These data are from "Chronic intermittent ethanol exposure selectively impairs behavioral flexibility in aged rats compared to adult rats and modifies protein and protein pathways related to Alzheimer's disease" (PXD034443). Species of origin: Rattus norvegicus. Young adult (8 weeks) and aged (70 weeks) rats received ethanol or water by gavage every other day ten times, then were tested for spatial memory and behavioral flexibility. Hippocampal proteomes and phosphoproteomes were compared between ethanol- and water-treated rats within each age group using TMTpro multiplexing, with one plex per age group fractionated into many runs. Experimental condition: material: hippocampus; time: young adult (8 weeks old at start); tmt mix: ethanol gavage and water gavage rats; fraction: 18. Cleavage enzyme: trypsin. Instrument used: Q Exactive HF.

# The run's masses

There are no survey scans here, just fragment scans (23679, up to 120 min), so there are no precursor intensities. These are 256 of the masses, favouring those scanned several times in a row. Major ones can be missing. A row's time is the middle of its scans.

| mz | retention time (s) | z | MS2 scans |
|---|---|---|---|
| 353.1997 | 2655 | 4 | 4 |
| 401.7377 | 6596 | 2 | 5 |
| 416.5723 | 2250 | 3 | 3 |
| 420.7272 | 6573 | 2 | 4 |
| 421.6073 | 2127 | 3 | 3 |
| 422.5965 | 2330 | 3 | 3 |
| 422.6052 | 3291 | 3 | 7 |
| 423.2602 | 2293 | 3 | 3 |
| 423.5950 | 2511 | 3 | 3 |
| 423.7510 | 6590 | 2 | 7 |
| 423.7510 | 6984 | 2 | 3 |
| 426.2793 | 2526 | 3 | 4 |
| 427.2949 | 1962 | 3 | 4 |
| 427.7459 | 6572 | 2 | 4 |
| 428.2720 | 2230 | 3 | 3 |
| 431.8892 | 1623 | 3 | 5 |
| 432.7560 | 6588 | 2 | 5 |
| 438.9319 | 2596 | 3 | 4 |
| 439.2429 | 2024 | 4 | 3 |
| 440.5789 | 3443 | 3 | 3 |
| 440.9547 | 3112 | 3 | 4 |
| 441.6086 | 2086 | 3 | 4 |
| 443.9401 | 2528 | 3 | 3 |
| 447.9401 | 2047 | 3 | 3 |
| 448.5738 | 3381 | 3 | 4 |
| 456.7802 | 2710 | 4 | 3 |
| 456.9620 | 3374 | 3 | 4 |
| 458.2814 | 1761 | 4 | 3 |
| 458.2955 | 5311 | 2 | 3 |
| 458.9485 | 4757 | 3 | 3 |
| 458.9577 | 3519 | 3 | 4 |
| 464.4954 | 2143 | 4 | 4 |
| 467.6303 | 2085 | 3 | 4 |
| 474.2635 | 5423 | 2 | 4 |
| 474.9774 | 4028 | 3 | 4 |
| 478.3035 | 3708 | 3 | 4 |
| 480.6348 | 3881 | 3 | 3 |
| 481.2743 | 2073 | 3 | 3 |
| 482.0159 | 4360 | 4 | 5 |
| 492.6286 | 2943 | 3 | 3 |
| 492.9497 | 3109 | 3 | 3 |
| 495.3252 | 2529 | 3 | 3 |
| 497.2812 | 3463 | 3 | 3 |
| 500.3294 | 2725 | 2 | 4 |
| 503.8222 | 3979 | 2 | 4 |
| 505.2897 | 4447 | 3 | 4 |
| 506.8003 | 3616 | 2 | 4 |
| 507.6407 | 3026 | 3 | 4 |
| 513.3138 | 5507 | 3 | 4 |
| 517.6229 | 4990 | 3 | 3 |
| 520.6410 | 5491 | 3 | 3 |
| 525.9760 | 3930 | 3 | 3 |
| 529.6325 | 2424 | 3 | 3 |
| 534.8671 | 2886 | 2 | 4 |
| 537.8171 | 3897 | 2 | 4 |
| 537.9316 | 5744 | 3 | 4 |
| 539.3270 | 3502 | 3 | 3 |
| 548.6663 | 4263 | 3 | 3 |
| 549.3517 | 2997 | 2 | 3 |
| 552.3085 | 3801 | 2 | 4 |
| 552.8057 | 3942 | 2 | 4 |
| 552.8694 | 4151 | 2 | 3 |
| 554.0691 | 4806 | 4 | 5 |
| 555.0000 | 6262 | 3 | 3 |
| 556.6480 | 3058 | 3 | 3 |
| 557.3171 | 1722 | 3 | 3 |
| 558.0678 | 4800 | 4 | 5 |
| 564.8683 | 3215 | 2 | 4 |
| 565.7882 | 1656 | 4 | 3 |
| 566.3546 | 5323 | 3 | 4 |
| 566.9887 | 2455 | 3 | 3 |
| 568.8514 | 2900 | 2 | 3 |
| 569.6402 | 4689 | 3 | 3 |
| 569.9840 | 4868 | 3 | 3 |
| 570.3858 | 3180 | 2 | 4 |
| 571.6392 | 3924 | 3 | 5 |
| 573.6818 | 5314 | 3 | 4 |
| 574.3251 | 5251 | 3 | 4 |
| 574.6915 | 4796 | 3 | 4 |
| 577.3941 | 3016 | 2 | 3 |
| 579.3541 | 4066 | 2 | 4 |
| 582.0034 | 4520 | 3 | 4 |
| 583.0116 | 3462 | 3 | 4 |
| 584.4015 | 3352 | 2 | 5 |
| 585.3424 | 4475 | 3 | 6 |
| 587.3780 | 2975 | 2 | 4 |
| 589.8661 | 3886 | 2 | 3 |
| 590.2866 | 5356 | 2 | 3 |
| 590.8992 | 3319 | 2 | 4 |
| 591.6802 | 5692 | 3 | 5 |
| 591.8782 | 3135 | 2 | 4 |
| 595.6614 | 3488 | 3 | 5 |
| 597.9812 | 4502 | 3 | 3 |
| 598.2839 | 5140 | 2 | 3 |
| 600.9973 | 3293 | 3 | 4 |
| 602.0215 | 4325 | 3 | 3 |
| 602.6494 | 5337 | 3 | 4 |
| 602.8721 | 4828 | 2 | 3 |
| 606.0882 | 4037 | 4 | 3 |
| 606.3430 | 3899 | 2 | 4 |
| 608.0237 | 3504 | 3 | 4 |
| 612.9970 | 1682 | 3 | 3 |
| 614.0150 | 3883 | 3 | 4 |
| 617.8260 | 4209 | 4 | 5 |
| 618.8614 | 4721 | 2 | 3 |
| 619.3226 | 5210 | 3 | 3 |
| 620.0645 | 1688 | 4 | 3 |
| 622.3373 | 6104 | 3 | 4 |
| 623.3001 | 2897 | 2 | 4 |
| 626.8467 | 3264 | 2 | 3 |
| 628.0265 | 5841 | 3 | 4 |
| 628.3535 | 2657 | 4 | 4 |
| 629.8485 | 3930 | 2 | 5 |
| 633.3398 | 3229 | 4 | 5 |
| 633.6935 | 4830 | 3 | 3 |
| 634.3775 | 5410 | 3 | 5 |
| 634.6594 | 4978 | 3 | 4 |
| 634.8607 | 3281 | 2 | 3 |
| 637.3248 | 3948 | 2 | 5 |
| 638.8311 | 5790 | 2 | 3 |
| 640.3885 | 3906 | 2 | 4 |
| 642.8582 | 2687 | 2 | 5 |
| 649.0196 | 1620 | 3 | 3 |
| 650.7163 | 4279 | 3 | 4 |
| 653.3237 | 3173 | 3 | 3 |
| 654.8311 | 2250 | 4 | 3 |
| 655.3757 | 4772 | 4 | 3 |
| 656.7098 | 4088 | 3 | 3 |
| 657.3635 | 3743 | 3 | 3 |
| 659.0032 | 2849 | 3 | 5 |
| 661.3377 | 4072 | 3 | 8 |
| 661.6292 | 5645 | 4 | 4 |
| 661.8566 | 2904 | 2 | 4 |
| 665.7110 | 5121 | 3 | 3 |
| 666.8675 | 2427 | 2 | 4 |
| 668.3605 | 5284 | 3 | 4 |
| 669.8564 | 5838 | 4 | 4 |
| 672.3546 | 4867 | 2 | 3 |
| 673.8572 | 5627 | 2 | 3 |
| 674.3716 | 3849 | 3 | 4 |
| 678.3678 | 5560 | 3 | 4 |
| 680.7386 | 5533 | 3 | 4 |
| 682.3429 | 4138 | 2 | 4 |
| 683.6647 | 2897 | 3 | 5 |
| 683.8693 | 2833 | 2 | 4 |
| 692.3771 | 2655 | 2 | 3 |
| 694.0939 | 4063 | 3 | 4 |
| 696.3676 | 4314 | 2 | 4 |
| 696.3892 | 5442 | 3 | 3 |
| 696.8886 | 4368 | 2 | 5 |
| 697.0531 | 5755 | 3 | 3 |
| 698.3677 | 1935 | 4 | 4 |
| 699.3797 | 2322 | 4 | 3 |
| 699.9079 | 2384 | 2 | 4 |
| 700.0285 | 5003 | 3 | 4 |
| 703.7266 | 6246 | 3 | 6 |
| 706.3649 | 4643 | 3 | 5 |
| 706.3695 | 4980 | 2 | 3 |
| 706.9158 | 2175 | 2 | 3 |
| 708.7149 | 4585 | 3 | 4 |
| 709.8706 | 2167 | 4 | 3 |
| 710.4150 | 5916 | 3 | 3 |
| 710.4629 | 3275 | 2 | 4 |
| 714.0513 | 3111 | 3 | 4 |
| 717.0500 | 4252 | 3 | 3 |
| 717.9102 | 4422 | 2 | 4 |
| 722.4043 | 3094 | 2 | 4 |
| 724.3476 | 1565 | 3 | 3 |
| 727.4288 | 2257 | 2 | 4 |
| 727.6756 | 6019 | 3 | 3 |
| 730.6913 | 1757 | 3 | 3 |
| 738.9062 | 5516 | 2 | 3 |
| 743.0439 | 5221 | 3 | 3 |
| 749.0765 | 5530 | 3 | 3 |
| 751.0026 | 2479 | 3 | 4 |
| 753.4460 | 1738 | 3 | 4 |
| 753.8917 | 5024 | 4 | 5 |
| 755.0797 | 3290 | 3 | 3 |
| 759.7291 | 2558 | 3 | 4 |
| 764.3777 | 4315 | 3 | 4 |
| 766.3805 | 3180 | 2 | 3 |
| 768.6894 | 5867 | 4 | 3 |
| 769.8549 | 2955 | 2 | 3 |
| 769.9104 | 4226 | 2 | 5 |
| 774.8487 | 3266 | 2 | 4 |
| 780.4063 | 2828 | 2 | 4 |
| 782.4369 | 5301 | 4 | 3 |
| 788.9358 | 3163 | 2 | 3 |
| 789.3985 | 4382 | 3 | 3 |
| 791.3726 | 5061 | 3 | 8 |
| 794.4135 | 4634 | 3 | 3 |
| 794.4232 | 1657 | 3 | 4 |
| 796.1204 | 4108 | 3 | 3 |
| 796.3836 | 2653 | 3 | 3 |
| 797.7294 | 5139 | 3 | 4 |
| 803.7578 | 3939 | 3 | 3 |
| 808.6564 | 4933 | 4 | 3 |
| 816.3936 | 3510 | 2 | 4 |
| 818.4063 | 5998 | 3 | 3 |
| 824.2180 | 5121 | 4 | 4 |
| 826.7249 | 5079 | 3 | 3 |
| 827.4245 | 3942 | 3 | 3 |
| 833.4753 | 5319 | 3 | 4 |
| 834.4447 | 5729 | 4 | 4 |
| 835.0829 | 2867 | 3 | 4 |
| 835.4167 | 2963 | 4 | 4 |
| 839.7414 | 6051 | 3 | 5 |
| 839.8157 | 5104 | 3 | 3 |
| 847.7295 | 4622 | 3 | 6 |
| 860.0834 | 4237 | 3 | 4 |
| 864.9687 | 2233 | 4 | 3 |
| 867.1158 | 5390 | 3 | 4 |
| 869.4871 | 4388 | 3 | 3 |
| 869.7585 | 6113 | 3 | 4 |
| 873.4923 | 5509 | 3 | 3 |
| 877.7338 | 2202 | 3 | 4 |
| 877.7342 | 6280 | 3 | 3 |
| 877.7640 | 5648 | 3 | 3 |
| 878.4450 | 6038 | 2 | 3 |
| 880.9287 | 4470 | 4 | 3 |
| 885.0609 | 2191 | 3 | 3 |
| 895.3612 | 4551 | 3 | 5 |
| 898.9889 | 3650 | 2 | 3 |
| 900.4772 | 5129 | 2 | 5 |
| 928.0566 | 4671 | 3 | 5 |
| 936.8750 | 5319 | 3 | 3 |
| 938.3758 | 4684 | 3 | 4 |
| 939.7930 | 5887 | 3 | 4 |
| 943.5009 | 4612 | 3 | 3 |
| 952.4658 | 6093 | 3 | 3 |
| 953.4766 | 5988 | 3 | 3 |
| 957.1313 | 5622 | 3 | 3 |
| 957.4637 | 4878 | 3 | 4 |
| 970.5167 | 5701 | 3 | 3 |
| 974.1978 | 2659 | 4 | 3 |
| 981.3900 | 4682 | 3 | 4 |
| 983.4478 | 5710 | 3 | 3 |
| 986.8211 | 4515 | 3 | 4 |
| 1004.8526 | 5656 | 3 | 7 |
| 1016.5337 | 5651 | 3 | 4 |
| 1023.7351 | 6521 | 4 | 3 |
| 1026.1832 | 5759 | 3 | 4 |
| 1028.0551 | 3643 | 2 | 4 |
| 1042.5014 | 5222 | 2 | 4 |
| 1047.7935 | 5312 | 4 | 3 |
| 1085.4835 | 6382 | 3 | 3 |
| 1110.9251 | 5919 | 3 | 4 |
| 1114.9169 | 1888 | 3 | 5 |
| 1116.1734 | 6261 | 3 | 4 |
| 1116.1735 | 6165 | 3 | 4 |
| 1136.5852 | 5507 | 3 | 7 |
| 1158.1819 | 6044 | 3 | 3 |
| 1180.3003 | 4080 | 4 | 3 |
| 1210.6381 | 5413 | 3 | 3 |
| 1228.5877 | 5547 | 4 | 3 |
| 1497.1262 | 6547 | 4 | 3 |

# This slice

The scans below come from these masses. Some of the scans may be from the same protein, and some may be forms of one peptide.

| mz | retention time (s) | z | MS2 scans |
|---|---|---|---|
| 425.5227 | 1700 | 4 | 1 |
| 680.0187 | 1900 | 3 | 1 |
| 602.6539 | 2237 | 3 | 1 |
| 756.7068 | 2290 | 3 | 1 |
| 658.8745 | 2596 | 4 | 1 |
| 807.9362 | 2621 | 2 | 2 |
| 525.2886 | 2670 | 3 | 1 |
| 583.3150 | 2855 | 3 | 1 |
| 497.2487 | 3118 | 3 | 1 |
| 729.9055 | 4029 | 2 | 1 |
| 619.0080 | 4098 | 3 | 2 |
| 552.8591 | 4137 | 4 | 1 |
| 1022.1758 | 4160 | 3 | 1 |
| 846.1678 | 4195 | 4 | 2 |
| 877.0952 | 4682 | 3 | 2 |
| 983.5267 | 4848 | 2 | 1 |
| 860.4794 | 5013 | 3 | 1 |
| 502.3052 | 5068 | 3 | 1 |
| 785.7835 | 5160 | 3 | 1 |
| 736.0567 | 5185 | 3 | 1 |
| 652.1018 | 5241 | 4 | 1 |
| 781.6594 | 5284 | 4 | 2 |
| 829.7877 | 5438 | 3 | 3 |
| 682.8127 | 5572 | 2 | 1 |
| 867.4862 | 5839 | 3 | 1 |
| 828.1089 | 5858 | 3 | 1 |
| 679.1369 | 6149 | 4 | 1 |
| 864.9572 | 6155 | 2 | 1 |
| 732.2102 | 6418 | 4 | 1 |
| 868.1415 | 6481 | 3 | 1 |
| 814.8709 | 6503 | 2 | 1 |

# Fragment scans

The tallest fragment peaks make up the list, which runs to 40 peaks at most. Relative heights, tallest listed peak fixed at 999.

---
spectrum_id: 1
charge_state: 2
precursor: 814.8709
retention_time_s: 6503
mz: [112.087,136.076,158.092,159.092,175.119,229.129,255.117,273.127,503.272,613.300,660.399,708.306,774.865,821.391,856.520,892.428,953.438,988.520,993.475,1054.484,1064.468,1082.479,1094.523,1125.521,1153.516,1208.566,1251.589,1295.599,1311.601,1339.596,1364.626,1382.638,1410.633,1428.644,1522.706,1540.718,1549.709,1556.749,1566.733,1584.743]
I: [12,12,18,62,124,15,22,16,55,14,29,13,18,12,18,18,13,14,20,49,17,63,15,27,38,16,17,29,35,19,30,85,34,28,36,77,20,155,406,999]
Putative peptide: unidentified

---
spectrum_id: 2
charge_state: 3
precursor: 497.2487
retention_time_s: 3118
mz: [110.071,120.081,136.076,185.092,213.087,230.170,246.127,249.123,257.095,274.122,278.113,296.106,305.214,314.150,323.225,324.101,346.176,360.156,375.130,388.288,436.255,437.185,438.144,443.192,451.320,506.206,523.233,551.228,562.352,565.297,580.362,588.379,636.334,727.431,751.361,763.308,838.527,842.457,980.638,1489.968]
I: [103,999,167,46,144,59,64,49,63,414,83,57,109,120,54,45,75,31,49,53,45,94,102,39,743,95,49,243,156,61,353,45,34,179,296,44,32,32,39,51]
Putative peptide: LC[+57.0215]YNPDFEK[+304.2071]
Probability: 99%
Fragment ions: 451.320: y1+ +K[+304.2071], 580.362: y2+ +E, 727.431: y3+ +F, 842.457: y4+ +D, 274.122: b2+ +LC[+57.0215], 437.185: b3+ +Y, 551.228: b4+ +N, 763.308: b6+ +PD, 562.352: y2-H2O+, 246.127: a2+, 523.233: a4+, 185.092: int(PD-CO), 213.087: int(PD), 278.113: int(YN), 296.106: int(C[+57.0215]Y-CO), 324.101: int(C[+57.0215]Y), 360.156: int(PDF), 438.144: int(C[+57.0215]YN), 120.081: imm. F, 136.076: imm. Y, 305.214: intact tag

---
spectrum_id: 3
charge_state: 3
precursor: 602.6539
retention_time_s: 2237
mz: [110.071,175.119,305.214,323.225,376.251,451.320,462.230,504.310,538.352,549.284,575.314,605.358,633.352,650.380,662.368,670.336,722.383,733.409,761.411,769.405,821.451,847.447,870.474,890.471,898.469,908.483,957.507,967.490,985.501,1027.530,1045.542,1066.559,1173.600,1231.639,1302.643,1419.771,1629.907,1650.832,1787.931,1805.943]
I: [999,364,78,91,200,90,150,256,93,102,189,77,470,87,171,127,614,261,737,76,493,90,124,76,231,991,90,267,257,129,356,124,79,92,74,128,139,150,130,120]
Putative peptide: [+304.2071]-AQEQHSVFLATDR
Probability: 99%
Fragment ions: 175.119: y1+ +R, 462.230: y4+ +ATD, 575.314: y5+ +L, 722.383: y6+ +F, 821.451: y7+ +V, 908.483: y8+ +S, 1045.542: y9+ +H, 1173.600: y10+ +Q, 1302.643: y11+ +E, 376.251: b1+ +[+304.2071]-A, 504.310: b2+ +Q, 633.352: b3+ +E, 761.411: b4+ +Q, 898.469: b5+ +H, 985.501: b6+ +S, 1231.639: b8+ +VF, 890.471: y8-H2O+, 1027.530: y9-H2O+, 967.490: b6-H2O+, 1066.559: b7-H2O+, 605.358: a3+, 870.474: a5+, 957.507: a6+, 1805.943: precursor+, 110.071: imm. H, 305.214: intact tag

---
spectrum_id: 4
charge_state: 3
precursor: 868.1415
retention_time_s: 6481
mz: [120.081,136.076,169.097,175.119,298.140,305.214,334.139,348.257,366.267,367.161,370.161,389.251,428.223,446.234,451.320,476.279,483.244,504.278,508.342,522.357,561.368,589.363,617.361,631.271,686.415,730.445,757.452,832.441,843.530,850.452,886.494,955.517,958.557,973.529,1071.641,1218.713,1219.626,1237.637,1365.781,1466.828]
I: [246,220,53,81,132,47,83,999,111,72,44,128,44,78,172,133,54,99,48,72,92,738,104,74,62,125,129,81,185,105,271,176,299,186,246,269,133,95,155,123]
Putative peptide: [+304.2071]-GNIPAESYTFFIDILLDTIR
Probability: 99%
Fragment ions: 175.119: y1+ +R, 389.251: y3+ +TI, 504.278: y4+ +D, 617.361: y5+ +L, 730.445: y6+ +L, 843.530: y7+ +I, 958.557: y8+ +D, 1071.641: y9+ +I, 1218.713: y10+ +F, 1365.781: y11+ +F, 1466.828: y12+ +T, 476.279: b2+ +[+304.2071]-GN, 589.363: b3+ +I, 686.415: b4+ +P, 757.452: b5+ +A, 886.494: b6+ +E, 973.529: b7+ +S, 1237.637: b9+ +YT, 850.452: y14-NH3++, 955.517: b7-H2O+, 1219.626: b9-H2O+, 561.368: a3+, 169.097: int(PA), 298.140: int(PAE), 120.081: imm. F, 136.076: imm. Y, 305.214: intact tag

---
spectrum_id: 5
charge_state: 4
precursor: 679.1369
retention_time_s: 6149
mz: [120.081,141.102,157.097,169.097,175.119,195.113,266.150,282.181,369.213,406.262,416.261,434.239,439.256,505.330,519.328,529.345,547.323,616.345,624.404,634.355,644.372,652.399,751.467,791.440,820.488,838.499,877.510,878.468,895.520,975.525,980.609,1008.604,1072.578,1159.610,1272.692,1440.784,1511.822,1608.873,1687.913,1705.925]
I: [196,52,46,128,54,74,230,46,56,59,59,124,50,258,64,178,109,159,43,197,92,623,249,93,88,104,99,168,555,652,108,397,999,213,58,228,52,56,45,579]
Putative peptide: [+304.2071]-TVFVSGLPPAPALSPPSFDLAGLR
Probability: 99%
Fragment ions: 175.119: y1+ +R, 416.261: y4+ +AGL, 529.345: y5+ +L, 644.372: y6+ +D, 791.440: y7+ +F, 878.468: y8+ +S, 975.525: y9+ +P, 1072.578: y10+ +P, 1159.610: y11+ +S, 1272.692: y12+ +L, 1440.784: y14+ +PA, 1511.822: y15+ +A, 1608.873: y16+ +P, 1705.925: y17+ +P, 406.262: b1+ +[+304.2071]-T, 505.330: b2+ +V, 652.399: b3+ +F, 751.467: b4+ +V, 838.499: b5+ +S, 895.520: b6+ +G, 1008.604: b7+ +L, 1687.913: y17-H2O+, 820.488: b5-H2O+, 877.510: b6-H2O+, 624.404: a3+, 980.609: a7+, 141.102: int(PA-CO), 169.097: int(PA), 195.113: int(PP), 266.150: int(PPA), 282.181: int(PAL), 369.213: int(PALS), 434.239: int(PPAPA), 547.323: int(PPAPAL), 120.081: imm. F

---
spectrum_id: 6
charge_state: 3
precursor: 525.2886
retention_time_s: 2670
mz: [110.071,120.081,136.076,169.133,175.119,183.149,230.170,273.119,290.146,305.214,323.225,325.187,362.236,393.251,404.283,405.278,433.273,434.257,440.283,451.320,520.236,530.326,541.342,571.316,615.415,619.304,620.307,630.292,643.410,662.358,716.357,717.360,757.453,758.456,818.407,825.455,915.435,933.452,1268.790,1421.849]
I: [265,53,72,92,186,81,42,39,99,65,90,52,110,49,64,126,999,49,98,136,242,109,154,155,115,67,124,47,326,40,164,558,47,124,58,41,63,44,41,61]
Putative peptide: [+304.2071]-GAPLNTPVTEDR
Probability: 99%
Fragment ions: 175.119: y1+ +R, 290.146: y2+ +D, 520.236: y4+ +TE, 619.304: y5+ +V, 716.357: y6+ +P, 362.236: b1+ +[+304.2071]-G, 433.273: b2+ +A, 530.326: b3+ +P, 643.410: b4+ +L, 757.453: b5+ +N, 273.119: y2-NH3+, 405.278: a2+, 615.415: a4+, 325.187: int(PLN), 305.214: intact tag

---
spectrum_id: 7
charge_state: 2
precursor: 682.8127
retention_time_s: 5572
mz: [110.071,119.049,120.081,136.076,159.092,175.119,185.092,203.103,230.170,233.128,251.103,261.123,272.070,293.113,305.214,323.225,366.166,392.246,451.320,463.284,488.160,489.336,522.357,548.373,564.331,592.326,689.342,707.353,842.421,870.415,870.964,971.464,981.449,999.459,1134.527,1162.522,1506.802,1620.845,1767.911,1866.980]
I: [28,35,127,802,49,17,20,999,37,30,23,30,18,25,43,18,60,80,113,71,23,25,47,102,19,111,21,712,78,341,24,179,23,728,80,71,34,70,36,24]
Putative peptide: [+304.2071]-SAEDYEYPS
Probability: 99%
Fragment ions: 203.103: y2+ +PS, 366.166: y3+ +Y, 392.246: b1+ +[+304.2071]-S, 463.284: b2+ +A, 592.326: b3+ +E, 707.353: b4+ +D, 870.415: b5+ +Y, 999.459: b6+ +E, 1162.522: b7+ +Y, 185.092: y2-H2O+, 689.342: b4-H2O+, 981.449: b6-H2O+, 564.331: a3+, 842.421: a5+, 971.464: a6+, 1134.527: a7+, 233.128: int(YP-CO), 261.123: int(YP), 293.113: int(YE), 136.076: imm. Y, 305.214: intact tag

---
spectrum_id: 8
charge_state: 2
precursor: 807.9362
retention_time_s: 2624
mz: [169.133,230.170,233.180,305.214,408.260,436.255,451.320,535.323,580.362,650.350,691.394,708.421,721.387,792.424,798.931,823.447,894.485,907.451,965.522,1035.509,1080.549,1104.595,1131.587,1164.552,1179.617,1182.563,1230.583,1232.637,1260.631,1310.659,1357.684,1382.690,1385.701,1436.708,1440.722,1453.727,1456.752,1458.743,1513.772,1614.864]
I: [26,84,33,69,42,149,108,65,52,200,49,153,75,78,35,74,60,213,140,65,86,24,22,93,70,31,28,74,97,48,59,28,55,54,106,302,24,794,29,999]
Putative peptide: [+304.2071]-MVDAADQEK[+304.2071]
Probability: 99%
Fragment ions: 451.320: y1+ +K[+304.2071], 580.362: y2+ +E, 708.421: y3+ +Q, 823.447: y4+ +D, 894.485: y5+ +A, 965.522: y6+ +A, 1080.549: y7+ +D, 1179.617: y8+ +V, 436.255: b1+ +[+304.2071]-M, 535.323: b2+ +V, 650.350: b3+ +D, 721.387: b4+ +A, 792.424: b5+ +A, 907.451: b6+ +D, 1035.509: b7+ +Q, 1164.552: b8+ +E, 691.394: y3-NH3+, 408.260: a1+, 798.931: precursor-H2O++, 1614.864: precursor+, 305.214: intact tag

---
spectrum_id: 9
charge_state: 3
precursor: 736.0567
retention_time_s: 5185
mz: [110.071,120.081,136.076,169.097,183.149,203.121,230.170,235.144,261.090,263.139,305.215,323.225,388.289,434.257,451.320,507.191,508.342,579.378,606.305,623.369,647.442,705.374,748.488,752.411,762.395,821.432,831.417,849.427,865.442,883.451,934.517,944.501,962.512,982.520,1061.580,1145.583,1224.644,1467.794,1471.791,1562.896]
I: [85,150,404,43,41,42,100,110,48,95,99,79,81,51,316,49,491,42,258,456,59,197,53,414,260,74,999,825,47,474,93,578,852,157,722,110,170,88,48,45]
Putative peptide: [+304.2071]-EGDVGSLVYVMEDGK[+304.2071]
Probability: 99%
Fragment ions: 451.320: y1+ +K[+304.2071], 508.342: y2+ +G, 623.369: y3+ +D, 752.411: y4+ +E, 883.451: y5+ +M, 982.520: y6+ +V, 1145.583: y7+ +Y, 434.257: b1+ +[+304.2071]-E, 606.305: b3+ +GD, 705.374: b4+ +V, 762.395: b5+ +G, 849.427: b6+ +S, 962.512: b7+ +L, 1061.580: b8+ +V, 1224.644: b9+ +Y, 865.442: y5-H2O+, 831.417: b6-H2O+, 944.501: b7-H2O+, 821.432: a6+, 934.517: a7+, 235.144: int(VY-CO), 261.090: int(ME), 263.139: int(VY), 136.076: imm. Y, 305.215: intact tag

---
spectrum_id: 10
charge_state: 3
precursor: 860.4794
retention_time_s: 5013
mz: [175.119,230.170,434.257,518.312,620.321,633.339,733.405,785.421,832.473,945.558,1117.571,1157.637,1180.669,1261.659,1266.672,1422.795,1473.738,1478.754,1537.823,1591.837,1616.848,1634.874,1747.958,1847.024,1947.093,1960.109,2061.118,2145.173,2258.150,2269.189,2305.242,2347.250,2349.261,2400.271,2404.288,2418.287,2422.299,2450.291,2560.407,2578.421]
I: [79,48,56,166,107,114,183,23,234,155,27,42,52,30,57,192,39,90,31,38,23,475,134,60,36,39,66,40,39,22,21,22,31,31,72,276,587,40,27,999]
Putative peptide: [+304.2071]-EGELVLPDLEK[+304.2071]DDMIVR
Probability: 99%
Fragment ions: 175.119: y1+ +R, 518.312: y4+ +MIV, 633.339: y5+ +D, 1180.669: y7+ +K[+304.2071]D, 1422.795: y9+ +LE, 1537.823: y10+ +D, 1634.874: y11+ +P, 1747.958: y12+ +L, 1847.024: y13+ +V, 1960.109: y14+ +L, 434.257: b1+ +[+304.2071]-E, 620.321: b3+ +GE, 733.405: b4+ +L, 832.473: b5+ +V, 945.558: b6+ +L, 1157.637: b8+ +PD, 1947.093: b12+

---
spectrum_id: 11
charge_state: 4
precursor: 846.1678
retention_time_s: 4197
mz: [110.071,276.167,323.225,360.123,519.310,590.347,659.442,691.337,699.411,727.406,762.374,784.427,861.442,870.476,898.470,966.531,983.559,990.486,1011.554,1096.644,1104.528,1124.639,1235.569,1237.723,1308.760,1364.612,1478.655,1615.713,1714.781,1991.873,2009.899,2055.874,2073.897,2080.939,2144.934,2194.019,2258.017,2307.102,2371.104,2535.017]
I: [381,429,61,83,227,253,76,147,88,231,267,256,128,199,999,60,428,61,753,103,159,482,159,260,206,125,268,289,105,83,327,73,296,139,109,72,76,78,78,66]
Putative peptide: [+304.2071]-VDAHGNILLAPM[+15.9949]DVHNEMNEVAGSVGDTR
Probability: 99%
Fragment ions: 276.167: y2+ +TR, 691.337: y7+, 762.374: y8+ +A, 861.442: y9+ +V, 990.486: y10+ +E, 1104.528: y11+ +N, 1235.569: y12+ +M, 1364.612: y13+ +E, 1478.655: y14+ +N, 1615.713: y15+ +H, 1714.781: y16+ +V, 2073.897: y19+ +PM[+15.9949]D, 2144.934: y20+ +A, 2258.017: y21+ +L, 2371.104: y22+ +L, 519.310: b2+ +[+304.2071]-VD, 590.347: b3+ +A, 727.406: b4+ +H, 784.427: b5+ +G, 898.470: b6+ +N, 1011.554: b7+ +I, 1124.639: b8+ +L, 1237.723: b9+ +L, 1308.760: b10+ +A, 2009.899: y19-CH4SO+, 2055.874: y19-H2O+, 2080.939: y20-CH4SO+, 2194.019: y21-CH4SO+, 2307.102: y22-CH4SO+, 699.411: a4+, 870.476: a6+, 983.559: a7+, 1096.644: a8+, 360.123: int(PM[+15.9949]D), 110.071: imm. H

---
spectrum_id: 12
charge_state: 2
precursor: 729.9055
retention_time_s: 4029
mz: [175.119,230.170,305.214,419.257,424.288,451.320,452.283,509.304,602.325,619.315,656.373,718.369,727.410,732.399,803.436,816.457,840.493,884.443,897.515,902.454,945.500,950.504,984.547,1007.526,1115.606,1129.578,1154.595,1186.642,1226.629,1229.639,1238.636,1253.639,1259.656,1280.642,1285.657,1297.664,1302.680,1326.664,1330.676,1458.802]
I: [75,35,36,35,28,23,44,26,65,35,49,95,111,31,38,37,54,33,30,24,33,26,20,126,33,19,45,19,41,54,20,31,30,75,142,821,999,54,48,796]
Putative peptide: [+304.2071]-FGFAIGSQTAR
Probability: 99%
Fragment ions: 175.119: y1+ +R, 619.315: y6+, 732.399: y7+ +I, 803.436: y8+ +A, 950.504: y9+ +F, 1007.526: y10+ +G, 452.283: b1+ +[+304.2071]-F, 509.304: b2+ +G, 656.373: b3+ +F, 727.410: b4+ +A, 840.493: b5+ +I, 897.515: b6+ +G, 984.547: b7+ +S, 424.288: a1+, 1458.802: precursor+, 305.214: intact tag

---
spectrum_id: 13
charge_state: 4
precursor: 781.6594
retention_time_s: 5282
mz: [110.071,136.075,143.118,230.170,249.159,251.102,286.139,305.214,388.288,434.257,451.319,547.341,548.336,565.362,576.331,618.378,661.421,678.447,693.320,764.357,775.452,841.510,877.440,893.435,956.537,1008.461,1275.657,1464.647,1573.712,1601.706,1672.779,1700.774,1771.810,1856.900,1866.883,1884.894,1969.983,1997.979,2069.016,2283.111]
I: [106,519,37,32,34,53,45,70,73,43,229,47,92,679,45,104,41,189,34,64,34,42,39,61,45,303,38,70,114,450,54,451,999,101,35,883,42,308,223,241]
Putative peptide: [+304.2071]-ELAC[+57.0215]DDPETEHVALIAVDYLNK[+304.2071]
Probability: 99%
Fragment ions: 451.319: y1+ +K[+304.2071], 565.362: y2+ +N, 678.447: y3+ +L, 841.510: y4+ +Y, 956.537: y5+ +D, 434.257: b1+ +[+304.2071]-E, 547.341: b2+ +L, 618.378: b3+ +A, 893.435: b5+ +C[+57.0215]D, 1008.461: b6+ +D, 1464.647: b10+, 1601.706: b11+ +H, 1700.774: b12+ +V, 1771.810: b13+ +A, 1884.894: b14+ +L, 1997.979: b15+ +I, 2069.016: b16+ +A, 2283.111: b18+ +VD, 548.336: y2-NH3+, 661.421: y3-NH3+, 1866.883: b14-H2O+, 1573.712: a11+, 1672.779: a12+, 1856.900: a14+, 1969.983: a15+, 286.139: int(AVD), 693.320: int(PETEHV), 110.071: imm. H, 136.075: imm. Y, 305.214: intact tag

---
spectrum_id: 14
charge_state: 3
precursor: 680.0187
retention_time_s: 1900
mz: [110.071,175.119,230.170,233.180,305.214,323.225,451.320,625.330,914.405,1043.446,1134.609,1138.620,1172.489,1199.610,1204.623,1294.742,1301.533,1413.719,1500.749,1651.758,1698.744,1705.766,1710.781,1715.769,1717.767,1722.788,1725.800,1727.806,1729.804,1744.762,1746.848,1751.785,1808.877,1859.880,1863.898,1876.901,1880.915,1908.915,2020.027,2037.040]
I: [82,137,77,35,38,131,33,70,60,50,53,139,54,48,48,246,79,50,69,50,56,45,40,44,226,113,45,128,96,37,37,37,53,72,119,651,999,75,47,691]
Putative peptide: [+304.2071]-K[+304.2071]EEEC[+57.0215]ESYTVR
Probability: 90%
Fragment ions: 175.119: y1+ +R, 625.330: y5+, 914.405: y7+ +C[+57.0215]E, 1043.446: y8+ +E, 1172.489: y9+ +E, 1301.533: y10+ +E, 1413.719: b6+, 1500.749: b7+ +S, 1746.848: b9-H2O+, 305.214: intact tag

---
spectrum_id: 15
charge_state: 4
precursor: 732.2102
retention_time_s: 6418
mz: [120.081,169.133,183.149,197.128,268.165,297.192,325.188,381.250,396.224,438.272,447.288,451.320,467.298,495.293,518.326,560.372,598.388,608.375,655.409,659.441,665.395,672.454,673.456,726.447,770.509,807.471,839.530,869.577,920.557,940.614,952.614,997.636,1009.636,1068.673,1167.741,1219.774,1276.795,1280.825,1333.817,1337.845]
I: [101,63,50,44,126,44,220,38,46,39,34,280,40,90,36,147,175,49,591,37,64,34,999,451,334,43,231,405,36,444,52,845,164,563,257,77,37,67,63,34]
Putative peptide: [+304.2071]-LAALPVAGAVIGGVVGGPIGLLAGFK[+304.2071]
Probability: 99%
Fragment ions: 451.320: y1+ +K[+304.2071], 598.388: y2+ +F, 655.409: y3+ +G, 726.447: y4+ +A, 839.530: y5+ +L, 952.614: y6+ +L, 1009.636: y7+ +G, 1219.774: y9+ +PI, 1276.795: y10+ +G, 1333.817: y11+ +G, 560.372: b3+ +[+304.2071]-LAA, 673.456: b4+ +L, 770.509: b5+ +P, 869.577: b6+ +V, 940.614: b7+ +A, 997.636: b8+ +G, 1068.673: b9+ +A, 1167.741: b10+ +V, 1280.825: b11+ +I, 1337.845: b12+ +G, 169.133: int(PV-CO), 197.128: int(PV), 268.165: int(PVA), 325.188: int(PVAG), 381.250: int(ALPV), 396.224: int(PVAGA), 495.293: int(PVAGAV), 120.081: imm. F

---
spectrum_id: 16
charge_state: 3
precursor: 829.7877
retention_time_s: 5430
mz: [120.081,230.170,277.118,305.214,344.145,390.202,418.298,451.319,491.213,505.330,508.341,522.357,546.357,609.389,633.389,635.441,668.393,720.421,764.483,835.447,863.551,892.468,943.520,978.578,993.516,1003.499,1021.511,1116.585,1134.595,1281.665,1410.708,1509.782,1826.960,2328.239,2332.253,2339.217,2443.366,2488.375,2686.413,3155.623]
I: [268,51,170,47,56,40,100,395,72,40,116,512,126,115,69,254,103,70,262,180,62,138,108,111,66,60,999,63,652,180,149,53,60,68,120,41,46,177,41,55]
Putative peptide: [+304.2071]-LQSSDGEIFEVDVEIAK[+304.2071]
Probability: 99%
Fragment ions: 451.319: y1+ +K[+304.2071], 522.357: y2+ +A, 635.441: y3+ +I, 764.483: y4+ +E, 863.551: y5+ +V, 978.578: y6+ +D, 418.298: b1+ +[+304.2071]-L, 546.357: b2+ +Q, 633.389: b3+ +S, 720.421: b4+ +S, 835.447: b5+ +D, 892.468: b6+ +G, 1021.511: b7+ +E, 1134.595: b8+ +I, 1281.665: b9+ +F, 1410.708: b10+ +E, 1509.782: b11+ +V, 505.330: y2-NH3+, 1003.499: b7-H2O+, 1116.585: b8-H2O+, 993.516: a7+, 277.118: int(FE), 344.145: int(EVD), 390.202: int(EIF), 491.213: int(FEVD), 120.081: imm. F, 305.214: intact tag

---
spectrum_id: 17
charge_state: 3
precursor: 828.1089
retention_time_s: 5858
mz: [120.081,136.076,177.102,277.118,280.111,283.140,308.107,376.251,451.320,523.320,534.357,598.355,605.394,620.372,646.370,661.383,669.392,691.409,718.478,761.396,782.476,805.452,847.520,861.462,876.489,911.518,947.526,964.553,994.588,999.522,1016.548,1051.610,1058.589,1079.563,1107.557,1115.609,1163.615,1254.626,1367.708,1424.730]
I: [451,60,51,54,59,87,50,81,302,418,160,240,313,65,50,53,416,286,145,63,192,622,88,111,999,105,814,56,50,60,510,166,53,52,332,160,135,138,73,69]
Putative peptide: [+304.2071]-AFPANAAC[+57.0215]FLGFEIAM[+15.9949]K[+304.2071]
Probability: 99%
Fragment ions: 451.320: y1+ +K[+304.2071], 598.355: y2+ +M[+15.9949], 669.392: y3+ +A, 782.476: y4+ +I, 911.518: y5+ +E, 1058.589: y6+ +F, 1115.609: y7+ +G, 376.251: b1+ +[+304.2071]-A, 523.320: b2+ +F, 620.372: b3+ +P, 691.409: b4+ +A, 805.452: b5+ +N, 876.489: b6+ +A, 947.526: b7+ +A, 1107.557: b8+ +C[+57.0215], 1254.626: b9+ +F, 1367.708: b10+ +L, 1424.730: b11+ +G, 534.357: y2-CH4SO+, 605.394: y3-CH4SO+, 718.478: y4-CH4SO+, 847.520: y5-CH4SO+, 994.588: y6-CH4SO+, 1051.610: y7-CH4SO+, 1079.563: a8+, 277.118: int(FE), 280.111: int(C[+57.0215]F-CO), 283.140: int(PAN), 308.107: int(C[+57.0215]F), 120.081: imm. F

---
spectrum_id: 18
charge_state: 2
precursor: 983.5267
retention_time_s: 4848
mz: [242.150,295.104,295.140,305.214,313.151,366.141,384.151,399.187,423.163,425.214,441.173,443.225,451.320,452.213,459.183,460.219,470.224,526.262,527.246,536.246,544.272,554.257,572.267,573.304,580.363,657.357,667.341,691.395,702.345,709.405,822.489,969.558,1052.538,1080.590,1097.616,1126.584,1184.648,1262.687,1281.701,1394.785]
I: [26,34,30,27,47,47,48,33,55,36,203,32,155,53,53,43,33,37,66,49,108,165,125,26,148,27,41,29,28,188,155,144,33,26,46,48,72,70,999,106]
Putative peptide: EGGSAGLIPSQFLEEK[+304.2071]
Probability: 99%
Fragment ions: 451.320: y1+ +K[+304.2071], 580.363: y2+ +E, 709.405: y3+ +E, 822.489: y4+ +L, 969.558: y5+ +F, 1097.616: y6+ +Q, 1184.648: y7+ +S, 1281.701: y8+ +P, 1394.785: y9+ +I, 459.183: b6+, 572.267: b7+ +L, 691.395: y3-H2O+, 1080.590: y6-NH3+, 384.151: b5-H2O+, 441.173: b6-H2O+, 554.257: b7-H2O+, 667.341: b8-H2O+, 544.272: a7+, 242.150: int(AGL), 295.140: int(PSQ-H2O), 313.151: int(PSQ), 460.219: int(PSQF), 573.304: int(PSQFL), 702.345: int(PSQFLE), 305.214: intact tag

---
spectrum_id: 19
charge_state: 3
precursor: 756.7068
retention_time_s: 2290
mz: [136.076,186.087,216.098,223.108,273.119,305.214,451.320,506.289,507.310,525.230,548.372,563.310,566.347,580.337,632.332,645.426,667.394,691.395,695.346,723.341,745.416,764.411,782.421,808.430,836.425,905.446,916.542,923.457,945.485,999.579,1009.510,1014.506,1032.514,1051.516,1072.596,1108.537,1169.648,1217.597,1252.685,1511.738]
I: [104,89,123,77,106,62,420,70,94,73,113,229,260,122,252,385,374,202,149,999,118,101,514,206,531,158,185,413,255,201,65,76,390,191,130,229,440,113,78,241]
Putative peptide: [+304.2071]-SGGGC[+57.0215]ISQGQSYDTDK[+304.2071]
Probability: 99%
Fragment ions: 451.320: y1+ +K[+304.2071], 566.347: y2+ +D, 667.394: y3+ +T, 782.421: y4+ +D, 945.485: y5+ +Y, 1032.514: y6+ +S, 1217.597: y8+ +GQ, 506.289: b3+ +[+304.2071]-SGG, 563.310: b4+ +G, 723.341: b5+ +C[+57.0215], 836.425: b6+ +I, 923.457: b7+ +S, 1051.516: b8+ +Q, 1108.537: b9+ +G, 764.411: y4-H2O+, 1014.506: y6-H2O+, 905.446: b7-H2O+, 695.346: a5+, 808.430: a6+, 186.087: int(QG), 216.098: int(SQ), 273.119: int(SQG), 136.076: imm. Y, 305.214: intact tag

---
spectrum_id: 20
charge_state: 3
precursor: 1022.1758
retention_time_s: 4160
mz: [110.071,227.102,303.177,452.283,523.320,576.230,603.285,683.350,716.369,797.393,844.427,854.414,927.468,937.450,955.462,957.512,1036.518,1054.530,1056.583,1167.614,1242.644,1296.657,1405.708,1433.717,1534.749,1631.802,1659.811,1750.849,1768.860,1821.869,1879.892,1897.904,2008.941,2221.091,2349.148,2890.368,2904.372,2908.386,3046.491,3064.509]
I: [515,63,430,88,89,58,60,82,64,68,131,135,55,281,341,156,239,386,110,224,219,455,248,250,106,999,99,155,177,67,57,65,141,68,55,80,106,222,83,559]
Putative peptide: [+304.2071]-FAC[+57.0215]NGTVIEHPEYGEVIQLQGDQR
Probability: 99%
Fragment ions: 303.177: y2+ +QR, 603.285: y5+ +QGD, 716.369: y6+ +L, 844.427: y7+ +Q, 957.512: y8+ +I, 1056.583: y9+ +V, 1242.644: y11+ +GE, 1405.708: y12+ +Y, 1534.749: y13+ +E, 1631.802: y14+ +P, 1768.860: y15+ +H, 1897.904: y16+ +E, 452.283: b1+ +[+304.2071]-F, 523.320: b2+ +A, 683.350: b3+ +C[+57.0215], 797.393: b4+ +N, 854.414: b5+ +G, 955.462: b6+ +T, 1054.530: b7+ +V, 1167.614: b8+ +I, 1296.657: b9+ +E, 1433.717: b10+ +H, 1659.811: b12+ +PE, 1879.892: b14+ +YG, 2008.941: b15+ +E, 2221.091: b17+ +VI, 2349.148: b18+ +Q, 1750.849: y15-H2O+, 937.450: b6-H2O+, 1036.518: b7-H2O+, 927.468: a6+, 3064.509: precursor+, 227.102: int(PE), 576.230: int(PEYGE), 110.071: imm. H

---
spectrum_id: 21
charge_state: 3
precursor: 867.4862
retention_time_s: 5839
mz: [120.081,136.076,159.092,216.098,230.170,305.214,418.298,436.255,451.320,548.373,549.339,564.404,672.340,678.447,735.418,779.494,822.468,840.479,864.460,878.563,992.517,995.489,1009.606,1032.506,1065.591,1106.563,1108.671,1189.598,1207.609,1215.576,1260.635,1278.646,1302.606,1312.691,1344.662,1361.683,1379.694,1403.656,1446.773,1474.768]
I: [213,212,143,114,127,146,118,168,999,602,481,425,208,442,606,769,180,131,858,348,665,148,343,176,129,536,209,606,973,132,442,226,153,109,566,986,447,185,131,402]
Putative peptide: [+304.2071]-MIWEQNTATIVMVTNLK[+304.2071]
Probability: 99%
Fragment ions: 451.320: y1+ +K[+304.2071], 564.404: y2+ +L, 678.447: y3+ +N, 779.494: y4+ +T, 878.563: y5+ +V, 1009.606: y6+ +M, 1108.671: y7+ +V, 436.255: b1+ +[+304.2071]-M, 549.339: b2+ +I, 735.418: b3+ +W, 864.460: b4+ +E, 992.517: b5+ +Q, 1106.563: b6+ +N, 1207.609: b7+ +T, 1278.646: b8+ +A, 1379.694: b9+ +T, 1189.598: b7-H2O+, 1260.635: b8-H2O+, 1361.683: b9-H2O+, 1474.768: b10-H2O+, 216.098: int(NT), 159.092: imm. W, 305.214: intact tag

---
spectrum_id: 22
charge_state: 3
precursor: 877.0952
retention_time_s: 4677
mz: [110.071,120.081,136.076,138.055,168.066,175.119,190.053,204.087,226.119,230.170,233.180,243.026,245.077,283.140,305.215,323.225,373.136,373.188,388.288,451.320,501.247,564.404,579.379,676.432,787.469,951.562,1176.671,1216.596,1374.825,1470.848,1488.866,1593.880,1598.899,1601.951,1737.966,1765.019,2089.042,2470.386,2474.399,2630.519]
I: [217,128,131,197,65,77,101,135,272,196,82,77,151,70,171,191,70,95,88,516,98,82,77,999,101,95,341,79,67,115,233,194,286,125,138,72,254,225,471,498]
Putative peptide: [+42.0106]-M[+15.9949]DEQPQGMQGPPVPQFQPQK[+304.2071]
Probability: 70%
Not ruled out: [+42.0106]-MDEQPQGM[+15.9949]QGPPVPQFQPQK[+304.2071] 15%
Positional isomers that this scan does not fully resolve.
Fragment ions, assuming the first: 451.320: y1+ +K[+304.2071], 579.379: y2+ +Q, 676.432: y3+ +P, 951.562: y5+ +FQ, 1176.671: y7+ +PQ, 190.053: b1+ +[+42.0106]-M[+15.9949], 787.469: y4-NH3+, 283.140: int(PQG), 373.136: int(DEQ), 373.188: int(PQF), 501.247: int(PQFQ), 120.081: imm. F, 305.215: intact tag

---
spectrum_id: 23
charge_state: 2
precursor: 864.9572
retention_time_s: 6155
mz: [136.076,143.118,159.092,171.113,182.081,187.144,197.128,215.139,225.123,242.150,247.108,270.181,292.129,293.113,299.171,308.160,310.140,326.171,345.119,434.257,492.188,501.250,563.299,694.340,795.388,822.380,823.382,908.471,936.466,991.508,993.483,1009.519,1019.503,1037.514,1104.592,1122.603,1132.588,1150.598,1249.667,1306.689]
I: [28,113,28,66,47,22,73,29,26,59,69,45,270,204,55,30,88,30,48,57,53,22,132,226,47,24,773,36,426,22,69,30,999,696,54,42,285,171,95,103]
Putative peptide: [+304.2071]-EEMELTLVGLQY
Probability: 99%
Fragment ions: 182.081: y1+ +Y, 310.140: y2+ +Q, 434.257: b1+ +[+304.2071]-E, 563.299: b2+ +E, 694.340: b3+ +M, 823.382: b4+ +E, 936.466: b5+ +L, 1037.514: b6+ +T, 1150.598: b7+ +L, 1249.667: b8+ +V, 1306.689: b9+ +G, 292.129: y2-H2O+, 293.113: y2-NH3+, 1019.503: b6-H2O+, 1132.588: b7-H2O+, 795.388: a4+, 908.471: a5+, 1009.519: a6+, 1122.603: a7+, 143.118: int(GL-CO), 171.113: int(GL), 187.144: int(LT-CO), 197.128: int(LT-H2O), 215.139: int(LT), 242.150: int(LQ), 270.181: int(LVG), 299.171: int(GLQ), 136.076: imm. Y

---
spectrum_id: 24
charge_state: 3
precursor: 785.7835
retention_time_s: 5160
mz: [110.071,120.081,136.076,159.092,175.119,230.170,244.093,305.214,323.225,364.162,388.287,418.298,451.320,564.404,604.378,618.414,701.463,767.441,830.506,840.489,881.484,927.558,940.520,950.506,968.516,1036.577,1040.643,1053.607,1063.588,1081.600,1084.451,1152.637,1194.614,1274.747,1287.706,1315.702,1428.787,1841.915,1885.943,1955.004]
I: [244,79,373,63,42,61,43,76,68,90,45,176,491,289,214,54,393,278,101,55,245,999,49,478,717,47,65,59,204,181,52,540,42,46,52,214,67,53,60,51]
Putative peptide: [+304.2071]-LWYNSIAYIPEHIK[+304.2071]
Probability: 99%
Fragment ions: 451.320: y1+ +K[+304.2071], 564.404: y2+ +I, 701.463: y3+ +H, 830.506: y4+ +E, 927.558: y5+ +P, 1040.643: y6+ +I, 1274.747: y8+ +AY, 418.298: b1+ +[+304.2071]-L, 604.378: b2+ +W, 767.441: b3+ +Y, 881.484: b4+ +N, 968.516: b5+ +S, 1081.600: b6+ +I, 1152.637: b7+ +A, 1315.702: b8+ +Y, 1428.787: b9+ +I, 950.506: b5-H2O+, 1063.588: b6-H2O+, 940.520: a5+, 1053.607: a6+, 1287.706: a8+, 364.162: int(PEH), 110.071: imm. H, 136.076: imm. Y, 159.092: imm. W, 305.214: intact tag

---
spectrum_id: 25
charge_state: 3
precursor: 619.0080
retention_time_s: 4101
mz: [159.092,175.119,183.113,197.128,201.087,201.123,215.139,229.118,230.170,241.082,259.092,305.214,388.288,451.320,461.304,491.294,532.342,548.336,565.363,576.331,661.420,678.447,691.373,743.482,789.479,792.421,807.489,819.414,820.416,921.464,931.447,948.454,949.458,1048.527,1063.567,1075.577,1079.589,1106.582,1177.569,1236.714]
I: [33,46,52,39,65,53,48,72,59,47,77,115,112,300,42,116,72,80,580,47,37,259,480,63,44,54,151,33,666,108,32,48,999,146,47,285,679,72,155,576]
Putative peptide: [+304.2071]-WEAEEVELNK[+304.2071]
Probability: 99%
Fragment ions: 451.320: y1+ +K[+304.2071], 565.363: y2+ +N, 678.447: y3+ +L, 807.489: y4+ +E, 491.294: b1+ +[+304.2071]-W, 691.373: b3+ +EA, 820.416: b4+ +E, 949.458: b5+ +E, 1048.527: b6+ +V, 1177.569: b7+ +E, 548.336: y2-NH3+, 661.420: y3-NH3+, 789.479: y4-H2O+, 931.447: b5-H2O+, 792.421: a4+, 921.464: a5+, 201.087: int(EA), 201.123: int(EV-CO), 229.118: int(EV), 241.082: int(EE-H2O), 259.092: int(EE), 159.092: imm. W, 305.214: intact tag

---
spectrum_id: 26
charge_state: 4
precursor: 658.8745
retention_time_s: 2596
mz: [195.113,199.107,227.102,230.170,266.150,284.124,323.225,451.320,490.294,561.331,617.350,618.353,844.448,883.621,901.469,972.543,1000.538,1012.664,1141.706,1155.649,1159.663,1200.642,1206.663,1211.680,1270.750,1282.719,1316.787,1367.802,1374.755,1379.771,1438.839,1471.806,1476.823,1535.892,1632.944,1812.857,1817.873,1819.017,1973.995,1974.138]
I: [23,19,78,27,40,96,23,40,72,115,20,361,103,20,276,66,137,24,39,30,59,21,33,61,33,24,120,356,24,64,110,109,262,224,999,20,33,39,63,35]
Putative peptide: [+304.2071]-GQAGPEGVPPAPEEEK[+304.2071]K[+304.2071]
Probability: 99%
Fragment ions: 451.320: y1+ +K[+304.2071], 883.621: y2+ +K[+304.2071], 1012.664: y3+ +E, 1141.706: y4+ +E, 1270.750: y5+ +E, 1367.802: y6+ +P, 1438.839: y7+ +A, 1535.892: y8+ +P, 1632.944: y9+ +P, 490.294: b2+ +[+304.2071]-GQ, 561.331: b3+ +A, 618.353: b4+ +G, 844.448: b6+ +PE, 901.469: b7+ +G, 1000.538: b8+ +V, 972.543: a8+, 195.113: int(PP), 199.107: int(PE-CO), 227.102: int(PE), 266.150: int(PPA), 284.124: int(GPE)

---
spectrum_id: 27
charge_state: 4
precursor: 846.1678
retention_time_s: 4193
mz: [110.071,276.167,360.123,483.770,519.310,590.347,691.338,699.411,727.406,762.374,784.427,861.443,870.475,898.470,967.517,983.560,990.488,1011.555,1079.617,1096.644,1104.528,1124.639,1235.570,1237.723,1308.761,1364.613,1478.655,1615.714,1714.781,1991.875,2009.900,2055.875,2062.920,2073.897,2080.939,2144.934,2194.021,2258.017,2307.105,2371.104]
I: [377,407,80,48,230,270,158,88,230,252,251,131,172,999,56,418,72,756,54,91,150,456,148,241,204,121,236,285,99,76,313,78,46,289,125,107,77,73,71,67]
The same precursor as scan 11 and at about the same time. The peaks in common include scan 11's y13+, y14+, y15+, y16+, y19+, y20+, y21+ and y22+.
Putative peptide: [+304.2071]-VDAHGNILLAPM[+15.9949]DVHNEMNEVAGSVGDTR
Probability: 99%
Fragment ions: 276.167: y2+ +TR, 691.338: y7+, 762.374: y8+ +A, 861.443: y9+ +V, 990.488: y10+ +E, 1104.528: y11+ +N, 1235.570: y12+ +M, 1364.613: y13+ +E, 1478.655: y14+ +N, 1615.714: y15+ +H, 1714.781: y16+ +V, 2073.897: y19+ +PM[+15.9949]D, 2144.934: y20+ +A, 2258.017: y21+ +L, 2371.104: y22+ +L, 519.310: b2+ +[+304.2071]-VD, 590.347: b3+ +A, 727.406: b4+ +H, 784.427: b5+ +G, 898.470: b6+ +N, 1011.555: b7+ +I, 1124.639: b8+ +L, 1237.723: b9+ +L, 1308.761: b10+ +A, 2009.900: y19-CH4SO+, 2055.875: y19-H2O+, 2080.939: y20-CH4SO+, 2194.021: y21-CH4SO+, 2307.105: y22-CH4SO+, 699.411: a4+, 870.475: a6+, 983.560: a7+, 1096.644: a8+, 360.123: int(PM[+15.9949]D), 110.071: imm. H

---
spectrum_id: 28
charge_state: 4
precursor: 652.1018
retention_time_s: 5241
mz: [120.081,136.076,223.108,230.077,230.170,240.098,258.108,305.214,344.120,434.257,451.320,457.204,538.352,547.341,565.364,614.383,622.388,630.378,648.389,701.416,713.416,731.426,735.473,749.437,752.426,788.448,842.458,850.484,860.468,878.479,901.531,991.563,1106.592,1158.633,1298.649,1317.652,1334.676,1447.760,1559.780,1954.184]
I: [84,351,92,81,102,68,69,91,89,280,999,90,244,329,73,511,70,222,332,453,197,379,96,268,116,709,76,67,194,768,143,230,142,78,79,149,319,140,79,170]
Putative peptide: [+304.2071]-ELTTEIDNNIEQISSYK[+304.2071]
Probability: 99%
Fragment ions: 451.320: y1+ +K[+304.2071], 614.383: y2+ +Y, 701.416: y3+ +S, 788.448: y4+ +S, 901.531: y5+ +I, 1158.633: y7+ +EQ, 434.257: b1+ +[+304.2071]-E, 547.341: b2+ +L, 648.389: b3+ +T, 749.437: b4+ +T, 878.479: b5+ +E, 991.563: b6+ +I, 1106.592: b7+ +D, 1334.676: b9+ +NN, 1447.760: b10+ +I, 630.378: b3-H2O+, 731.426: b4-H2O+, 860.468: b5-H2O+, 1317.652: b9-NH3+, 1559.780: b11-NH3+, 850.484: a5+, 230.077: int(DN), 240.098: int(EQ-H2O), 258.108: int(EQ), 344.120: int(DNN), 457.204: int(IDNN), 136.076: imm. Y, 305.214: intact tag

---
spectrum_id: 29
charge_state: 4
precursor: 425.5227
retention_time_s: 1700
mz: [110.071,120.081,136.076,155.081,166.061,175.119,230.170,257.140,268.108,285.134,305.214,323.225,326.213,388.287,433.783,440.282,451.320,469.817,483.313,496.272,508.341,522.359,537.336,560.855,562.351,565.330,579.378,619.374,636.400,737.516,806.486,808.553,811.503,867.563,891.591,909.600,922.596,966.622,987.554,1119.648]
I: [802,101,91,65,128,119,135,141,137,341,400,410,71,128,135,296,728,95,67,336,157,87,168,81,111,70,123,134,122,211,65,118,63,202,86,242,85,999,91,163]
Putative peptide: [+304.2071]-K[+304.2071]ATGPGQK[+304.2071]
Probability: 99%
Fragment ions: 451.320: y1+ +K[+304.2071], 579.378: y2+ +Q, 636.400: y3+ +G, 737.516: b1+ +[+304.2071]-K[+304.2071], 808.553: b2+ +A, 909.600: b3+ +T, 966.622: b4+ +G, 560.855: b6++ +PG, 562.351: y2-NH3+, 619.374: y3-NH3+, 891.591: b3-H2O+, 305.214: intact tag

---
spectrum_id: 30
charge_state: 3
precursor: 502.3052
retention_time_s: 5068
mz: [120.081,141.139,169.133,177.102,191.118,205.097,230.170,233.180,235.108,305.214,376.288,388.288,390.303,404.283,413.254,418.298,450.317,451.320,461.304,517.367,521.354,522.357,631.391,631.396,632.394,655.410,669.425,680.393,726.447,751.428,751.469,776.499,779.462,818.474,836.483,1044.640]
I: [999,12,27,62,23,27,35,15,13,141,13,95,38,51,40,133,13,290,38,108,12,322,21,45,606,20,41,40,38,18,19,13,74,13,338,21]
Putative peptide: [+304.2071]-LVDFGFAK[+304.2071]
Probability: 99%
Fragment ions: 451.320: y1+ +K[+304.2071], 522.357: y2+ +A, 669.425: y3+ +F, 726.447: y4+ +G, 418.298: b1+ +[+304.2071]-L, 517.367: b2+ +V, 632.394: b3+ +D, 779.462: b4+ +F, 836.483: b5+ +G, 818.474: b5-H2O+, 390.303: a1+, 751.469: a4+, 177.102: int(FG-CO), 205.097: int(FG), 120.081: imm. F, 305.214: intact tag

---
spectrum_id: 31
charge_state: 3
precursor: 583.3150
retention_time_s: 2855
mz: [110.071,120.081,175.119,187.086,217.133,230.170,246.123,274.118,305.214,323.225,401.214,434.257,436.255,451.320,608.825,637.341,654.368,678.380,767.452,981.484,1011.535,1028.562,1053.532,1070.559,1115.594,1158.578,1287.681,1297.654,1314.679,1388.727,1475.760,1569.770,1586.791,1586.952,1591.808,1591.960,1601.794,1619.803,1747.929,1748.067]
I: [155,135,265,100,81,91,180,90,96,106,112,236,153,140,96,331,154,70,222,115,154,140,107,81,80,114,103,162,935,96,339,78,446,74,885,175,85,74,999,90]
Putative peptide: [+304.2071]-EPFSSEIPRPER
Probability: 99%
Fragment ions: 175.119: y1+ +R, 401.214: y3+ +PE, 654.368: y5+ +PR, 767.452: y6+ +I, 1070.559: y9+ +SSE, 1314.679: y11+ +PF, 434.257: b1+ +[+304.2071]-E, 678.380: b3+ +PF, 981.484: b6+ +SSE, 637.341: y5-NH3+, 1053.532: y9-NH3+, 1297.654: y11-NH3+, 1747.929: precursor+, 120.081: imm. F, 305.214: intact tag

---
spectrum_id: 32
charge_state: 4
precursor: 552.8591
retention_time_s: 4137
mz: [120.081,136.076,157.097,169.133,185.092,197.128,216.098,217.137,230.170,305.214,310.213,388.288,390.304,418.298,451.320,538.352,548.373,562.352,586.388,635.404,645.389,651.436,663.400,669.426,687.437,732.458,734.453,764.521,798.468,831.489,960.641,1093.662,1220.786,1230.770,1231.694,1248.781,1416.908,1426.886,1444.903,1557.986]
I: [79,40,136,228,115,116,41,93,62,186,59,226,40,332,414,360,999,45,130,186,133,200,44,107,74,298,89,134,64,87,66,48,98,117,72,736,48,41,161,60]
Putative peptide: [+304.2071]-LPATEK[+304.2071]PVLLSK[+304.2071]
Probability: 99%
Fragment ions: 451.320: y1+ +K[+304.2071], 538.352: y2+ +S, 651.436: y3+ +L, 764.521: y4+ +L, 960.641: y6+ +PV, 418.298: b1+ +[+304.2071]-L, 586.388: b3+ +PA, 687.437: b4+ +T, 1248.781: b6+ +EK[+304.2071], 1444.903: b8+ +PV, 1557.986: b9+ +L, 669.426: b4-H2O+, 798.468: b5-H2O+, 1230.770: b6-H2O+, 1426.886: b8-H2O+, 390.304: a1+, 1220.786: a6+, 1416.908: a8+, 169.133: int(PV-CO), 197.128: int(PV), 310.213: int(PVL), 562.352: int(EK[+304.2071]), 645.389: int(TEK[+304.2071]-H2O), 663.400: int(TEK[+304.2071]), 831.489: int(PATEK[+304.2071]), 305.214: intact tag

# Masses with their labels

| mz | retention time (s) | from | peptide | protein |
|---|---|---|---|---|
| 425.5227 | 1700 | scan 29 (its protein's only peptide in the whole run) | [+304.2071]-K[+304.2071]ATGPGQK[+304.2071] | Rpl14 (rests on one peptide) |
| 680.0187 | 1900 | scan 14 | [+304.2071]-K[+304.2071]EEEC[+57.0215]ESYTVR | Ptpra |
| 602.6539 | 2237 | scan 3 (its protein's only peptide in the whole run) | [+304.2071]-AQEQHSVFLATDR | Rspo2 (rests on one peptide) |
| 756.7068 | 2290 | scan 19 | [+304.2071]-SGGGC[+57.0215]ISQGQSYDTDK[+304.2071] | Fn3krp |
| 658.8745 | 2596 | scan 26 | [+304.2071]-GQAGPEGVPPAPEEEK[+304.2071]K[+304.2071] | Hyou1 |
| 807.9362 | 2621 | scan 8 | [+304.2071]-MVDAADQEK[+304.2071] | Arl8a |
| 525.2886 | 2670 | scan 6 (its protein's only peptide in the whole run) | [+304.2071]-GAPLNTPVTEDR | Etfdh (rests on one peptide) |
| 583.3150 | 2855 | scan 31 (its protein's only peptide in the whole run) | [+304.2071]-EPFSSEIPRPER | Macf1 (rests on one peptide) |
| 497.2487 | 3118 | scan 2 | LC[+57.0215]YNPDFEK[+304.2071] | Gstm7 (or a close relative) |
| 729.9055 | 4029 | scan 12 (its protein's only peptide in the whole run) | [+304.2071]-FGFAIGSQTAR | Pcnp (rests on one peptide) |
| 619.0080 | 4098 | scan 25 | [+304.2071]-WEAEEVELNK[+304.2071] | Cars1 |
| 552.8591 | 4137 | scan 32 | [+304.2071]-LPATEK[+304.2071]PVLLSK[+304.2071] | Hyou1 |
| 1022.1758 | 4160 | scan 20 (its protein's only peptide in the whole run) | [+304.2071]-FAC[+57.0215]NGTVIEHPEYGEVIQLQGDQR | Eif1 (rests on one peptide) |
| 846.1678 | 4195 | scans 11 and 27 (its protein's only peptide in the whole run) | [+304.2071]-VDAHGNILLAPM[+15.9949]DVHNEMNEVAGSVGDTR | Gabrb3 (rests on one peptide) |
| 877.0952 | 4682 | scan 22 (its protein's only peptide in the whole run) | [+42.0106]-M[+15.9949]DEQPQGMQGPPVPQFQPQK[+304.2071] (site uncertain) | Nek7 (rests on one peptide) |
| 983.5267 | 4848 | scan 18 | EGGSAGLIPSQFLEEK[+304.2071] | Pals2 |
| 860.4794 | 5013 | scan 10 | [+304.2071]-EGELVLPDLEK[+304.2071]DDMIVR | Lmo7 |
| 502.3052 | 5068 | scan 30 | [+304.2071]-LVDFGFAK[+304.2071] | Prkg1 |
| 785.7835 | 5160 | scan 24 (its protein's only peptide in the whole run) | [+304.2071]-LWYNSIAYIPEHIK[+304.2071] | Lrrc8c (rests on one peptide) |
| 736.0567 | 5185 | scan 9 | [+304.2071]-EGDVGSLVYVMEDGK[+304.2071] | Prkg1 |
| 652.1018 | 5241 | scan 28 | [+304.2071]-ELTTEIDNNIEQISSYK[+304.2071] | KRT10 of Homo sapiens (or a close relative), a contaminant |
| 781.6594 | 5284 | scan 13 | [+304.2071]-ELAC[+57.0215]DDPETEHVALIAVDYLNK[+304.2071] | Ahsg |
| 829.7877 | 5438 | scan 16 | [+304.2071]-LQSSDGEIFEVDVEIAK[+304.2071] | Skp1 |
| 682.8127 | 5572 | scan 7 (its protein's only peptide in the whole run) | [+304.2071]-SAEDYEYPS | Cck (rests on one peptide) |
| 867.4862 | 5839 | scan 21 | [+304.2071]-MIWEQNTATIVMVTNLK[+304.2071] | Ptpra |
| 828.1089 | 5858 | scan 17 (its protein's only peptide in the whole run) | [+304.2071]-AFPANAAC[+57.0215]FLGFEIAM[+15.9949]K[+304.2071] | Slc25a20 (rests on one peptide) |
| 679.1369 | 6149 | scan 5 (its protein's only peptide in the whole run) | [+304.2071]-TVFVSGLPPAPALSPPSFDLAGLR | Mrps30 (rests on one peptide) |
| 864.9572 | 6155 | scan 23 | [+304.2071]-EEMELTLVGLQY | Arl8a |
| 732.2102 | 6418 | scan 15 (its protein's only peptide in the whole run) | [+304.2071]-LAALPVAGAVIGGVVGGPIGLLAGFK[+304.2071] | Stx17 (rests on one peptide) |
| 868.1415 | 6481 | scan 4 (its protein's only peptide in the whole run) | [+304.2071]-GNIPAESYTFFIDILLDTIR | Psmd8 (rests on one peptide) |
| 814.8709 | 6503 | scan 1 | unknown | - |

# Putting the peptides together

- Scans 8 and 23: 2 peptides of Similar to ADP-ribosylation factor-like 10B (Predicted) (Arl8a, A6ICE2). These scans cover residues 19-30 and 95-103 of its 186 residues.
- Scans 9 and 30: 2 peptides of cGMP-dependent protein kinase (Prkg1, A0A8I6A9E8). These scans cover residues 148-162 and 515-522 of its 686 residues.
- Scans 14 and 21: 2 peptides of Receptor-type tyrosine-protein phosphatase alpha (Ptpra, Q03348). These scans cover residues 321-337 and 658-668 of its 796 residues.
- Scans 26 and 32: 2 peptides of Hypoxia up-regulated protein 1 (Hyou1, Q63617). These scans cover residues 670-686 and 878-889 of its 999 residues.